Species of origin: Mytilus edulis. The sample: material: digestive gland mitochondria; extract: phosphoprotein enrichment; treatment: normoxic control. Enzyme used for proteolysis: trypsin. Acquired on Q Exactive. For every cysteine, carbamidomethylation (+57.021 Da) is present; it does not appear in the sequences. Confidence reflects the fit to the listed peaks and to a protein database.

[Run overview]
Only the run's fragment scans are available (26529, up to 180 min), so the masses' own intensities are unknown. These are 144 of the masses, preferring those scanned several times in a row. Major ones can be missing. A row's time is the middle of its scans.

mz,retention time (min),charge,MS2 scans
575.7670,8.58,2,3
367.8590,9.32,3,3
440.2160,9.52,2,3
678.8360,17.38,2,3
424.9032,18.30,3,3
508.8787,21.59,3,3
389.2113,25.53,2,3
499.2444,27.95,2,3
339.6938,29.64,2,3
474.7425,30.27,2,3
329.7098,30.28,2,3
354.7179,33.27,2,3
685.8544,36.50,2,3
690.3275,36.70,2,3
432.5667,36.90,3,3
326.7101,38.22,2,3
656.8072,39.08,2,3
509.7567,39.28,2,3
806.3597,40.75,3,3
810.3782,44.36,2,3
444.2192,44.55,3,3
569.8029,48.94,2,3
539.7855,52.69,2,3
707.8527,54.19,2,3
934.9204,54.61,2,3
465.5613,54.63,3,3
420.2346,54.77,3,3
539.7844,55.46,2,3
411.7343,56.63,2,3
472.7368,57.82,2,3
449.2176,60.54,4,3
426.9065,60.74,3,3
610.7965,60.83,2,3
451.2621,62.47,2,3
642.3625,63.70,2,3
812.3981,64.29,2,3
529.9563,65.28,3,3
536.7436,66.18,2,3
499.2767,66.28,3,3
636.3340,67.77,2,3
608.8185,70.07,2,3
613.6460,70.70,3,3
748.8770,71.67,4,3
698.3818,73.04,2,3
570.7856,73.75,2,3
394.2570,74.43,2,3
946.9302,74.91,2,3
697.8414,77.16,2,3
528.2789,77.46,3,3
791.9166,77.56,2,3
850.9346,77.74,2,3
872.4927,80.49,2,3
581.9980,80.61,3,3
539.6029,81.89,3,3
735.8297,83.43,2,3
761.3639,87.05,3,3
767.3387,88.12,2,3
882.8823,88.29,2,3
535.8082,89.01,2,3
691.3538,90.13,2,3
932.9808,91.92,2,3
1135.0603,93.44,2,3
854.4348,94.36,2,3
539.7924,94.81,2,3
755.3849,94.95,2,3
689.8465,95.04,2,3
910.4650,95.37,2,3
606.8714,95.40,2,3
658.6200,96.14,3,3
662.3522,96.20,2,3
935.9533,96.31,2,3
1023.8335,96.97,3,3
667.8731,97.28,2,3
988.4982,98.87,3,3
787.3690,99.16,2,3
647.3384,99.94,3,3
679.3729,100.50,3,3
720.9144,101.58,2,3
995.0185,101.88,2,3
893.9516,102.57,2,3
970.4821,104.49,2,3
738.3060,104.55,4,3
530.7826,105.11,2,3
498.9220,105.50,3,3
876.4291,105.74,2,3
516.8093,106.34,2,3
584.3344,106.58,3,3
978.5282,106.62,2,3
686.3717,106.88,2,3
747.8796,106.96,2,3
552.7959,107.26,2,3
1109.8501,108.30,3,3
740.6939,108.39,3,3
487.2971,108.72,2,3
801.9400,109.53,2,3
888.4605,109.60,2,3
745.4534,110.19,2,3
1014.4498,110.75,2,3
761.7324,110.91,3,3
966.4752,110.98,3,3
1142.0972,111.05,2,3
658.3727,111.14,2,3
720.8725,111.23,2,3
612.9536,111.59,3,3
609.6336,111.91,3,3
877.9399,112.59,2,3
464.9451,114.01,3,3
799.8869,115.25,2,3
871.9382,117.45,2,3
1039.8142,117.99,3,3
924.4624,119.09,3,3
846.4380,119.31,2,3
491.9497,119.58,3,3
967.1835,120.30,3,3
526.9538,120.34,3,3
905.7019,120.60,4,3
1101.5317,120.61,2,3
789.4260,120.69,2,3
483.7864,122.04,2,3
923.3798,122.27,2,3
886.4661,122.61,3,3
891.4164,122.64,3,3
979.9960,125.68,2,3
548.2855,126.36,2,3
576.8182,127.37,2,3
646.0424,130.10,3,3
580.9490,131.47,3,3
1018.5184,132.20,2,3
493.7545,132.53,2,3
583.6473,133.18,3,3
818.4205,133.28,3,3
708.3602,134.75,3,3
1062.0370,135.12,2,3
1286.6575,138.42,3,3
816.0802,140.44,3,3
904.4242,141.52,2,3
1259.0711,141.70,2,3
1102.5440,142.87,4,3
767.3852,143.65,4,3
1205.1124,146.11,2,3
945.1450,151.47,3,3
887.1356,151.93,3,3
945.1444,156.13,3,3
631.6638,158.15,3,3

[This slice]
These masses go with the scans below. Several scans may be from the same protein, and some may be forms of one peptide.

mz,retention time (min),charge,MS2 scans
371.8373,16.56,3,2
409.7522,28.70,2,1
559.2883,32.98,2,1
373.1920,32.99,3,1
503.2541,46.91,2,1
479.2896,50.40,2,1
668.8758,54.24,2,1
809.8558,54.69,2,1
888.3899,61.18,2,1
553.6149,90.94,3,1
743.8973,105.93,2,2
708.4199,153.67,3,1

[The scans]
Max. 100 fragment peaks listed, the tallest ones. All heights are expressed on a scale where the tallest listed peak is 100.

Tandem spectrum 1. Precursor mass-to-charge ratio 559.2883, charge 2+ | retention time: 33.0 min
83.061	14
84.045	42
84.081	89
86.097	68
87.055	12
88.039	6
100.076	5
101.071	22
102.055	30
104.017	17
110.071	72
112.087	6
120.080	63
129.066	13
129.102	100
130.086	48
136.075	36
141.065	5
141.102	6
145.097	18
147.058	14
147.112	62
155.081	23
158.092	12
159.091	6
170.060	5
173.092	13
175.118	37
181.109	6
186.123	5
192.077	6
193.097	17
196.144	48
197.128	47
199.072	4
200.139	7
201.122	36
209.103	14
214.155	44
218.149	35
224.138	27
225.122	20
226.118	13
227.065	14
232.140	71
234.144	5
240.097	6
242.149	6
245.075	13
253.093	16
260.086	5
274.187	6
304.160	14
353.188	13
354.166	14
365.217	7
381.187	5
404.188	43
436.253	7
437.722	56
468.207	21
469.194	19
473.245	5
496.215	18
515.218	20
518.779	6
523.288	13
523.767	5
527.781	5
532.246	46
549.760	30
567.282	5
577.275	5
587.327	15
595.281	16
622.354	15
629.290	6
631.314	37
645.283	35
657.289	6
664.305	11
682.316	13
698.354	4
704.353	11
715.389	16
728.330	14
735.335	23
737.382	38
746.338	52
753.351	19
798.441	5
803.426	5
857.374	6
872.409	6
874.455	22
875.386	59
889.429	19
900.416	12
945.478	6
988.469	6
Possible sequences:
- ATAHDVSAFAK | 99%
From: DNAJC10 (MEDL_41270, A0A8S3TCF6)
Fragment matches: 84.081 = imm K-NH3, 88.039 = imm D, 110.071 = imm H, 120.080 = imm F, 129.102 = y1-H2O, 130.086 = y1-NH3, 145.097 = a2, 147.112 = y1, 155.081 = b2-H2O, 173.092 = b2, 200.139 = y2-H2O, 201.122 = y2-NH3, 218.149 = y2, 226.118 = b3-H2O, 365.217 = y3, 381.187 = b4, 436.253 = y4, 437.722 = y8^2+, 473.245 = y9^2+, 496.215 = b5, 523.288 = y5, 523.767 = y10^2+, 577.275 = b6-H2O, 595.281 = b6, 622.354 = y6, 664.305 = b7-H2O, 682.316 = b7, 735.335 = b8-H2O, 737.382 = y7, 753.351 = b8, 900.416 = b9, 945.478 = y9

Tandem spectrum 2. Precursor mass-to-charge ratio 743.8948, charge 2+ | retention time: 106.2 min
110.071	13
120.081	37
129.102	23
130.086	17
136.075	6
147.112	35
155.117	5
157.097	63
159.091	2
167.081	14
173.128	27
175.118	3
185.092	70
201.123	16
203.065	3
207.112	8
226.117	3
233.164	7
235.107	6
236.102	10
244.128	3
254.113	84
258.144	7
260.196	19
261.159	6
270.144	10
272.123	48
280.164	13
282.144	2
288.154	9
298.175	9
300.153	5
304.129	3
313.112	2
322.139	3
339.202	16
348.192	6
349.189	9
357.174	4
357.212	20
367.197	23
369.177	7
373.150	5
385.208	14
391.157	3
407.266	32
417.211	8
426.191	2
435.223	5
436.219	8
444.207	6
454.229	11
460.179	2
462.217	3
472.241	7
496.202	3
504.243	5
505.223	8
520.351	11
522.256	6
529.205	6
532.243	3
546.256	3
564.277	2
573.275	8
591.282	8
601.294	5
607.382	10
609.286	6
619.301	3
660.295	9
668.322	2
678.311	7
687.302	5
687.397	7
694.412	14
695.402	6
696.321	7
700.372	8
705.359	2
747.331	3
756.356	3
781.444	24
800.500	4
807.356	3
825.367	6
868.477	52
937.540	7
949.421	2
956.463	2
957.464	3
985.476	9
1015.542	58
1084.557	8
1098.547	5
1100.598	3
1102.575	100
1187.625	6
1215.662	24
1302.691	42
Possible sequences:
- [Acetyl]-ASVSYHIANLLEK | 90%
From: CAND1 (MEDL_44298, A0A8S3TDR3)
Fragment matches: 110.071 = imm H, 129.102 = y1-H2O, 130.086 = y1-NH3, 136.075 = imm Y, 147.112 = y1, 258.144 = y2-H2O, 282.144 = b3-H2O, 300.153 = b3, 369.177 = b4-H2O, 436.219 = b8^2+, 532.243 = b5-H2O, 687.302 = b6, 687.397 = y6, 937.540 = y8, 985.476 = b9, 1098.547 = b10, 1100.598 = y9, 1187.625 = y10

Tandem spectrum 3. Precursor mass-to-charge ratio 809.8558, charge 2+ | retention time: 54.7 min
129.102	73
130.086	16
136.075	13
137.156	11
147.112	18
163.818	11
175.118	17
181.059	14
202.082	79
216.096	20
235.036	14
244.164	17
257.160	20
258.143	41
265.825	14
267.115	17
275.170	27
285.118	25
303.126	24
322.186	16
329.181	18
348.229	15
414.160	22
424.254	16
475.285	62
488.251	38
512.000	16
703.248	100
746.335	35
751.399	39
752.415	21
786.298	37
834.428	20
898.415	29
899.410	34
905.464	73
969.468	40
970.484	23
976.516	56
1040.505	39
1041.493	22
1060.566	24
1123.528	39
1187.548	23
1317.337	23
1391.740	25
Possible sequences:
- SNTEM[Oxidation]AAM[Oxidation]FESIQK | 99%
From: CAND1 (MEDL_44298, A0A8S3TDR3)
Fragment matches: 129.102 = y1-H2O, 130.086 = y1-NH3, 147.112 = y1, 202.082 = b2, 257.160 = y2-H2O, 258.143 = y2-NH3, 275.170 = y2, 285.118 = b3-H2O, 303.126 = b3, 329.181 = internal-SIQ, 414.160 = b4-H2O, 475.285 = y4, 751.399 = y6, 834.428 = y7-CH4SO, 905.464 = y8-CH4SO, 969.468 = y8, 1040.505 = y9, 1187.548 = y10

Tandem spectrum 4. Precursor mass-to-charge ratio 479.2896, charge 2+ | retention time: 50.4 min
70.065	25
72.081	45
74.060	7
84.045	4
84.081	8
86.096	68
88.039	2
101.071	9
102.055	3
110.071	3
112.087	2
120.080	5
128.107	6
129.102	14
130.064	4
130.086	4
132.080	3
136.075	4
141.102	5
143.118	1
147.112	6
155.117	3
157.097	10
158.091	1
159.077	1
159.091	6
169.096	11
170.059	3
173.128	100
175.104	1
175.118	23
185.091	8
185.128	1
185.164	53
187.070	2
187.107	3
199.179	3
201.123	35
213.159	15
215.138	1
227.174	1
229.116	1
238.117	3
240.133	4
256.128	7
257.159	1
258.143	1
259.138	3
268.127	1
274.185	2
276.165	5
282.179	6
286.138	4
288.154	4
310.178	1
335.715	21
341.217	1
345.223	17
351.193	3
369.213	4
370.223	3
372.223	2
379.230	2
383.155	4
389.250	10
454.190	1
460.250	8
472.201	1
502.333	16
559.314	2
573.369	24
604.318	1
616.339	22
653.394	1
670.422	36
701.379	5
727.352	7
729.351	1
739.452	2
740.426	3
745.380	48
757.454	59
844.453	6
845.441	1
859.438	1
Possible sequences:
- TVSPALITR | 99%
From: CAND1 (MEDL_44298, A0A8S3TDR3)
Fragment matches: 70.065 = imm P, 72.081 = imm V, 74.060 = a1, 86.096 = imm L/I, 112.087 = imm R-NH3, 141.102 = internal-PA-CO, 157.097 = internal-SP-CO, 158.091 = y1-NH3, 169.096 = internal-PA, 173.128 = a2, 175.118 = y1, 185.091 = internal-SP, 185.128 = internal-AL, 187.107 = internal-VS, 199.179 = internal-LI-CO, 201.123 = b2, 215.138 = internal-IT, 227.174 = internal-LI, 238.117 = internal-SPA-H2O, 256.128 = internal-SPA, 259.138 = y2-NH3, 276.165 = y2, 282.179 = internal-PAL, 288.154 = b3, 335.715 = y6^2+, 369.213 = internal-SPAL, 370.223 = y7-H2O^2+, 372.223 = y3-NH3, 379.230 = y7^2+, 389.250 = y3, 502.333 = y4, 573.369 = y5, 653.394 = y6-NH3, 670.422 = y6, 740.426 = y7-NH3, 757.454 = y7
Looks chimeric with: LVEGVDAVR (2+, m/z 479.27): 213.159 = b2, 274.185 = y2, 345.223 = y3, 460.250 = y4, 559.314 = y5, 616.339 = y6, 745.380 = y7, 844.453 = y8

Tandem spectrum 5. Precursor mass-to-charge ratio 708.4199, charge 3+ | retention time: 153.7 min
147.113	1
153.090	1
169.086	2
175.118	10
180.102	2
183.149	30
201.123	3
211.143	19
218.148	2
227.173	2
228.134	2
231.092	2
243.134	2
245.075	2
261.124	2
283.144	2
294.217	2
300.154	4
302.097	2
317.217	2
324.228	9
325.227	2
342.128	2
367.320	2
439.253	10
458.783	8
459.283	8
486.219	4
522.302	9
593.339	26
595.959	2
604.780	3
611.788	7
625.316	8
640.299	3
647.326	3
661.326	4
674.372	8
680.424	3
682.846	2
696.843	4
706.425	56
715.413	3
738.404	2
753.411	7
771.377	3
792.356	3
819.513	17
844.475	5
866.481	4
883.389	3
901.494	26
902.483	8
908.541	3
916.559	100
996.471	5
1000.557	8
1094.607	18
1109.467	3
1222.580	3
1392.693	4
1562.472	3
Possible sequences:
- IDLKPILDEGIPILASFLR | 99%
From: CAND1 (MEDL_44298, A0A8S3TDR3)
Fragment matches: 175.118 = y1, 183.149 = internal-PI-CO, 201.123 = a2, 211.143 = internal-PI, 227.173 = internal-IL, 245.075 = internal-DE, 300.154 = internal-EGI, 302.097 = internal-DEG, 324.228 = internal-PIL, 439.253 = internal-PILD, 458.783 = y8^2+, 459.283 = y8^2+ 13C, 522.302 = y4, 593.339 = y5, 625.316 = internal-PILDEG, 706.425 = y6, 819.513 = y7, 908.541 = b8, 916.559 = y8, 1094.607 = b10

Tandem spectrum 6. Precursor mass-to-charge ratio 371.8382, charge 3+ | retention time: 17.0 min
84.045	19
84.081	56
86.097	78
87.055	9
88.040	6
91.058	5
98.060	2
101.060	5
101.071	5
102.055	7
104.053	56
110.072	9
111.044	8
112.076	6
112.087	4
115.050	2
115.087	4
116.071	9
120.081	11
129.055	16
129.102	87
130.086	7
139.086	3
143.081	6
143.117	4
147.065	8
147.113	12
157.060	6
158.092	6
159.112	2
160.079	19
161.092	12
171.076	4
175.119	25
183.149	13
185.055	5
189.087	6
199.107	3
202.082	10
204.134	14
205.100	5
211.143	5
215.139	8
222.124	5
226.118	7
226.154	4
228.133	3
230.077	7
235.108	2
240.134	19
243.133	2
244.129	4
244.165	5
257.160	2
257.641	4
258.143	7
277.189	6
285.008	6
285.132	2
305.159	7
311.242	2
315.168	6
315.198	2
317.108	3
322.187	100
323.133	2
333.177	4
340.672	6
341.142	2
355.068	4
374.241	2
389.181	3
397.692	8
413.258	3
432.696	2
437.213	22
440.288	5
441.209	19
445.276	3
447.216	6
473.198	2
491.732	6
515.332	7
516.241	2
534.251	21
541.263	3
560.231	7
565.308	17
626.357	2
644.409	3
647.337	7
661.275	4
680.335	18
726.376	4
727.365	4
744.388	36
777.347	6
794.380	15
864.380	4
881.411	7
Possible sequences:
- MTSNDKDFR | 99%
From: CAND1 (MEDL_44298, A0A8S3TDR3)
Fragment matches: 84.081 = imm K-NH3, 87.055 = imm N, 88.040 = imm D, 104.053 = imm M, 112.087 = imm R-NH3, 120.081 = imm F, 158.092 = y1-NH3, 175.119 = y1, 205.100 = a2, 305.159 = y2-NH3, 317.108 = internal-SND, 322.187 = y2, 340.672 = y5^2+, 389.181 = y6-NH3^2+, 397.692 = y6^2+, 432.696 = y7-NH3^2+, 437.213 = y3, 441.209 = y7^2+, 473.198 = internal-NDKD, 491.732 = y8^2+, 565.308 = y4, 680.335 = y5, 777.347 = y6-NH3, 794.380 = y6, 864.380 = y7-NH3, 881.411 = y7

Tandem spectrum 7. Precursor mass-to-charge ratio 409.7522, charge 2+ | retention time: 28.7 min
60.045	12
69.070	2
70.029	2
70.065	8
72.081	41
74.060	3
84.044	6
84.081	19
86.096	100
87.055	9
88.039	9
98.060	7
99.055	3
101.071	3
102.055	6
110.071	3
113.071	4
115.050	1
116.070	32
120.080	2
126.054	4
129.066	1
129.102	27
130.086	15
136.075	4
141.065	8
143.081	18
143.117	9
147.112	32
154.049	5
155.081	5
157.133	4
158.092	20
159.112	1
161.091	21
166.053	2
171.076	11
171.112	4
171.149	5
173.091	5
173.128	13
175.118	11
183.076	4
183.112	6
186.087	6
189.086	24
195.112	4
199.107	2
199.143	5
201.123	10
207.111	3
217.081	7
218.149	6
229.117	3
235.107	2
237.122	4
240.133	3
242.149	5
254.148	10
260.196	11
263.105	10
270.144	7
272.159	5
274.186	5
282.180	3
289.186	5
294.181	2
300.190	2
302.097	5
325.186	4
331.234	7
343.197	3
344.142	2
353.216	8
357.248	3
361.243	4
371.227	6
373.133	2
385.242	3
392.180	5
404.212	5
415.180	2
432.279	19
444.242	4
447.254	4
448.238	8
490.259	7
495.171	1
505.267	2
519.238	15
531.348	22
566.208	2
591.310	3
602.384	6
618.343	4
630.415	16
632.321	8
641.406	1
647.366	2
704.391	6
Possible sequences:
- STVVTAIK | 99%
From: CAND1 (MEDL_44298, A0A8S3TDR3)
Fragment matches: 60.045 = a1, 72.081 = imm V, 74.060 = imm T, 84.081 = imm K-NH3, 86.096 = imm L/I, 129.102 = y1-H2O, 130.086 = y1-NH3, 147.112 = y1, 155.081 = internal-TA-H2O, 161.091 = a2, 171.076 = b2-H2O, 171.149 = internal-VV-CO, 173.091 = internal-TA, 173.128 = internal-TV-CO, 183.112 = internal-TV-H2O, 189.086 = b2, 199.143 = internal-VV, 201.123 = internal-TV, 254.148 = internal-VTA-H2O, 260.196 = y2, 270.144 = b3-H2O, 272.159 = internal-VTA, 282.180 = internal-TVV-H2O, 300.190 = internal-TVV, 331.234 = y3, 371.227 = internal-VVTA, 385.242 = internal-VTAI, 432.279 = y4, 531.348 = y5, 630.415 = y6

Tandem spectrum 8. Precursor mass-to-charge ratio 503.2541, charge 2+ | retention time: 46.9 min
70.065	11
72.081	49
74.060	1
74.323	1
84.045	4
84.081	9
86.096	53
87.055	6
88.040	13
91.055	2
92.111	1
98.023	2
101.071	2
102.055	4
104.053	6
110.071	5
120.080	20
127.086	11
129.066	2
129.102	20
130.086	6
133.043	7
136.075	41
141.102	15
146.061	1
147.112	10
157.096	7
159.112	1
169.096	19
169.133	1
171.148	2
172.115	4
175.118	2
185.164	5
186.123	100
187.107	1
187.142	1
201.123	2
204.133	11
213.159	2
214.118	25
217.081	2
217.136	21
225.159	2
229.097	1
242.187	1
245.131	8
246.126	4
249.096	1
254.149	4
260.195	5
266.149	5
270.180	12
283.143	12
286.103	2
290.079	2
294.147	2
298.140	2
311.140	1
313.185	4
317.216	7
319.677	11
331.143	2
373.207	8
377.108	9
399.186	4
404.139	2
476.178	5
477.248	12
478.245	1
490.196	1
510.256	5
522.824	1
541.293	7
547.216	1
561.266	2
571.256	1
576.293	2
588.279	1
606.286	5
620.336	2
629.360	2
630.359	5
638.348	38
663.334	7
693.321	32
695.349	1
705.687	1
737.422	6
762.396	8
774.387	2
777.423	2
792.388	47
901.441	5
Possible sequences:
- NVVSECLGK | 99%
From: CAND1 (MEDL_44298, A0A8S3TDR3)
Fragment matches: 72.081 = imm V, 84.045 = imm E-H2O, 84.081 = imm K-NH3, 86.096 = imm L/I, 87.055 = a1, 102.055 = imm E, 129.102 = y1-H2O, 130.086 = y1-NH3, 133.043 = imm C(cam), 147.112 = y1, 186.123 = a2, 187.107 = y2-NH3, 204.133 = y2, 214.118 = b2, 217.081 = internal-SE, 290.079 = internal-EC, 313.185 = b3, 317.216 = y3, 331.143 = internal-CLG, 377.108 = internal-SEC, 476.178 = internal-VSEC, 477.248 = y4, 490.196 = internal-SECL, 588.279 = y5-H2O, 606.286 = y5, 693.321 = y6, 792.388 = y7
Looks chimeric with: GVIVPPAPEK (2+, m/z 503.80): 157.096 = b2, 270.180 = b3, 373.207 = y3, 541.293 = y5, 638.348 = y6

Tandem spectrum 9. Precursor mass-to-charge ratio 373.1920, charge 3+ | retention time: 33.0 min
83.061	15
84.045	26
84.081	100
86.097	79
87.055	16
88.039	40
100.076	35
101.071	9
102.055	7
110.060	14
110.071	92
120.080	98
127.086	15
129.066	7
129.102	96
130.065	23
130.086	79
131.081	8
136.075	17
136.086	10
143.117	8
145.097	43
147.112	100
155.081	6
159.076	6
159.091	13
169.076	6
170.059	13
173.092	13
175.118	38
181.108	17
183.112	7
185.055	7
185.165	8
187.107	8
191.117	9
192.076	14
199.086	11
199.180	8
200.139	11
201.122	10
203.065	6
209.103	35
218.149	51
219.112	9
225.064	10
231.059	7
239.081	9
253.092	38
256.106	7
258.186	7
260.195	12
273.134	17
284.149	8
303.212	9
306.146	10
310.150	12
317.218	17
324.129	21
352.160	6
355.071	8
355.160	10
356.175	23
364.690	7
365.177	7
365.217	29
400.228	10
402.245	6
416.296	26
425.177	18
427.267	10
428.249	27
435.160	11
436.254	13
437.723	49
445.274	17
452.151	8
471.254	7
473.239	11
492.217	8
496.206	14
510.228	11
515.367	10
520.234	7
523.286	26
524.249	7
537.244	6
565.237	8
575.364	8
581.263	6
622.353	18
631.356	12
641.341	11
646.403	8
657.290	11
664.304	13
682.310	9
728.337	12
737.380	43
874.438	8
The same neutral mass as scan 1, at another charge and at about the same time. Recurring here: scan 1's y2, y3, y4, y5, y6, y7, y8^2+ and y9^2+.
Possible sequences:
- ATAHDVSAFAK | 99%
From: DNAJC10 (MEDL_41270, A0A8S3TCF6)
Fragment matches: 84.081 = imm K-NH3, 88.039 = imm D, 110.071 = imm H, 120.080 = imm F, 129.102 = y1-H2O, 130.086 = y1-NH3, 145.097 = a2, 147.112 = y1, 155.081 = b2-H2O, 173.092 = b2, 183.112 = y3^2+, 200.139 = y2-H2O, 201.122 = y2-NH3, 218.149 = y2, 306.146 = internal-SAF, 310.150 = internal-TAH, 324.129 = internal-AHD, 352.160 = internal-HDV, 365.217 = y3, 425.177 = internal-TAHD, 436.254 = y4, 437.723 = y8^2+, 473.239 = y9^2+, 523.286 = y5, 622.353 = y6, 664.304 = b7-H2O, 682.310 = b7, 737.380 = y7, 874.438 = y8

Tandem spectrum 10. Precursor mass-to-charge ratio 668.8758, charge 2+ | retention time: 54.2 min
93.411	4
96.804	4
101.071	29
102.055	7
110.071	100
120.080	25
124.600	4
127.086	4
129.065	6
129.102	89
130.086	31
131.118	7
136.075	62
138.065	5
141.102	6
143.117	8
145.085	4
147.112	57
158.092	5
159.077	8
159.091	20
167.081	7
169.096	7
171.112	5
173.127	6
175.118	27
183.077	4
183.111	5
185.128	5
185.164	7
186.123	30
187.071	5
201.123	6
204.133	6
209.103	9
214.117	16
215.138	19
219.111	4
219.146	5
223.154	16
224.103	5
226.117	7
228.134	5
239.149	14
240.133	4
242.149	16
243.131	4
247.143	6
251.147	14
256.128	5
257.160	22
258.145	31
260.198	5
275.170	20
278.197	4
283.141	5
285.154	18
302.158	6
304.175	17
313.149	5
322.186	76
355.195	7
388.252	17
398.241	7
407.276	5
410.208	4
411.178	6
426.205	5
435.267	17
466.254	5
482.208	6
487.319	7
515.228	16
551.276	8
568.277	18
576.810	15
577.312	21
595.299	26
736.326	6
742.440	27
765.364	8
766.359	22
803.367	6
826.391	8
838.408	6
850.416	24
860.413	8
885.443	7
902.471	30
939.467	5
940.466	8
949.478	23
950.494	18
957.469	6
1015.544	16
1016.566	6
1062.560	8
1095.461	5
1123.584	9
Possible sequences:
- LAHLCPSAVLQK | 99%
From: CAND1 (MEDL_44298, A0A8S3TDR3)
Fragment matches: 101.071 = imm Q, 110.071 = imm H, 129.102 = y1-H2O, 130.086 = y1-NH3, 147.112 = y1, 185.128 = b2, 256.128 = internal-PSA, 257.160 = y2-H2O, 258.145 = y2-NH3, 275.170 = y2, 304.175 = b3-H2O, 322.186 = b3, 355.195 = internal-PSAV, 388.252 = y3, 407.276 = a4, 411.178 = internal-HLC, 435.267 = b4, 487.319 = y4, 576.810 = y10^2+, 577.312 = y10^2+ 13C, 595.299 = b5, 742.440 = y7, 850.416 = b8, 885.443 = y8-NH3, 902.471 = y8, 949.478 = b9, 1015.544 = y9, 1062.560 = b10

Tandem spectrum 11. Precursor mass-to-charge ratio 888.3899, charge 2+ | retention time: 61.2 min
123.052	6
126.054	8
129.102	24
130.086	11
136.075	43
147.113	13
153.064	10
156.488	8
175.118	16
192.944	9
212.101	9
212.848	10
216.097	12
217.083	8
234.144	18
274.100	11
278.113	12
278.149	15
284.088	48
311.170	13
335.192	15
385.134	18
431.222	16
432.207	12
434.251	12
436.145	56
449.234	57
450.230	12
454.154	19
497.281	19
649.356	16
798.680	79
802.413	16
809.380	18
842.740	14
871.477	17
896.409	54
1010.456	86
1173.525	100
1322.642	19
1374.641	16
Possible sequences:
- EGDTSLYNSCSINTSK | 99%
From: Flavin-containing monooxygenase (MEDL_14074, A0A8S3QUC0)
Fragment matches: 129.102 = y1-H2O, 130.086 = y1-NH3, 136.075 = imm Y, 147.113 = y1, 216.097 = internal-NT, 217.083 = internal-DT, 234.144 = y2, 274.100 = a3, 278.113 = internal-YN, 284.088 = b3-H2O, 335.192 = y3, 385.134 = b4-H2O, 431.222 = y4-H2O, 432.207 = y4-NH3, 449.234 = y4, 649.356 = y6, 809.380 = y7, 896.409 = y8, 1010.456 = y9, 1173.525 = y10

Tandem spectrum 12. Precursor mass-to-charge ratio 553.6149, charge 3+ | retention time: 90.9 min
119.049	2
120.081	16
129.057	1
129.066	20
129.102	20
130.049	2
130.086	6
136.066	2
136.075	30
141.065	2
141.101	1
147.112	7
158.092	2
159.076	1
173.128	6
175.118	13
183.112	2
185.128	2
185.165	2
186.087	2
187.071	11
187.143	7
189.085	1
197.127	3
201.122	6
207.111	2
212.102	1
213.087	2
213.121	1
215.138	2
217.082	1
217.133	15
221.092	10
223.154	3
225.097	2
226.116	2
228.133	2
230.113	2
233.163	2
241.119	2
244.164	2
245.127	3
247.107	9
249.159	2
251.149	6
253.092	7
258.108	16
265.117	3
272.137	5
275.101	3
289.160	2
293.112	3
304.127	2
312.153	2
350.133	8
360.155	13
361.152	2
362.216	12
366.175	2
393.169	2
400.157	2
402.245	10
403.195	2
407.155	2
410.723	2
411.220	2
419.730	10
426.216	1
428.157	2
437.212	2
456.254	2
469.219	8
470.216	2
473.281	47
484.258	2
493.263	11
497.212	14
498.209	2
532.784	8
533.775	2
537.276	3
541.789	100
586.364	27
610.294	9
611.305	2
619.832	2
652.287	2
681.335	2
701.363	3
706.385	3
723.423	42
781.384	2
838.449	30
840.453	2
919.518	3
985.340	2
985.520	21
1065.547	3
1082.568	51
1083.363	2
Possible sequences:
- AGEYGVPFDHIALNR | 99%
From: Flavin-containing monooxygenase (MEDL_14074, A0A8S3QUC0)
Fragment matches: 120.081 = imm F, 129.066 = b2, 136.075 = imm Y, 158.092 = y1-NH3, 159.076 = internal-GE-CO, 175.118 = y1, 185.128 = internal-IA, 187.071 = internal-GE, 197.127 = internal-VP, 217.133 = internal-PF-CO, 221.092 = internal-YG, 223.154 = internal-HI-CO, 225.097 = internal-DH-CO, 228.133 = internal-LN, 230.113 = a3, 245.127 = internal-PF, 251.149 = internal-HI, 253.092 = internal-DH, 258.108 = b3, 265.117 = internal-EY-CO, 272.137 = y2-NH3, 275.101 = internal-EY-H2O, 289.160 = y2, 293.112 = internal-EY, 350.133 = internal-GEY, 360.155 = internal-PFD, 362.216 = y6^2+, 366.175 = internal-DHI, 400.157 = internal-FDH, 402.245 = y3, 407.155 = internal-GEYG, 410.723 = y7-H2O^2+, 411.220 = y7-NH3^2+, 419.730 = y7^2+, 437.212 = internal-DHIA, 456.254 = y4-NH3, 473.281 = y4, 484.258 = y8-H2O^2+, 493.263 = y8^2+, 497.212 = internal-PFDH, 532.784 = y9-H2O^2+, 541.789 = y9^2+, 586.364 = y5, 610.294 = internal-PFDHI, 619.832 = y11^2+, 681.335 = internal-PFDHIA, 701.363 = y12^2+, 723.423 = y6, 838.449 = y7, 985.520 = y8, 1065.547 = y9-NH3, 1082.568 = y9

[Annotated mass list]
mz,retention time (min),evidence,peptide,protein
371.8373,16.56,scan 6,MTSNDKDFR,CAND1 (A0A8S3TDR3)
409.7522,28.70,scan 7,STVVTAIK,CAND1 (A0A8S3TDR3)
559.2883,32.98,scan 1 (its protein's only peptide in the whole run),ATAHDVSAFAK,DNAJC10 (A0A8S3TCF6) (rests on one peptide)
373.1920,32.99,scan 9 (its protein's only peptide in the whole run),ATAHDVSAFAK,DNAJC10 (A0A8S3TCF6) (rests on one peptide)
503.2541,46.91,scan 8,NVVSECLGK,CAND1 (A0A8S3TDR3)
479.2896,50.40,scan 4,TVSPALITR,CAND1 (A0A8S3TDR3)
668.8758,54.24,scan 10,LAHLCPSAVLQK,CAND1 (A0A8S3TDR3)
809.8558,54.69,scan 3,SNTEM[Oxidation]AAM[Oxidation]FESIQK,CAND1 (A0A8S3TDR3)
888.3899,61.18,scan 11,EGDTSLYNSCSINTSK,Flavin-containing monooxygenase (A0A8S3QUC0)
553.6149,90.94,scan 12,AGEYGVPFDHIALNR,Flavin-containing monooxygenase (A0A8S3QUC0)
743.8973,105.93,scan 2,[Acetyl]-ASVSYHIANLLEK,CAND1 (A0A8S3TDR3)
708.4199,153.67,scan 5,IDLKPILDEGIPILASFLR,CAND1 (A0A8S3TDR3)

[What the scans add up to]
- Scans 2, 3, 4, 5, 6, 7, 8 and 10: 8 peptides of CAND1 (MEDL_44298, A0A8S3TDR3). These scans cover residues 2-23, 373-381, 639-657, 957-965, 991-998, 1138-1149 and 1212-1225 of its 1240 residues.
- Scans 11 and 12: 2 peptides of Flavin-containing monooxygenase (MEDL_14074, A0A8S3QUC0). These scans cover residues 49-64 and 220-234 of its 1080 residues.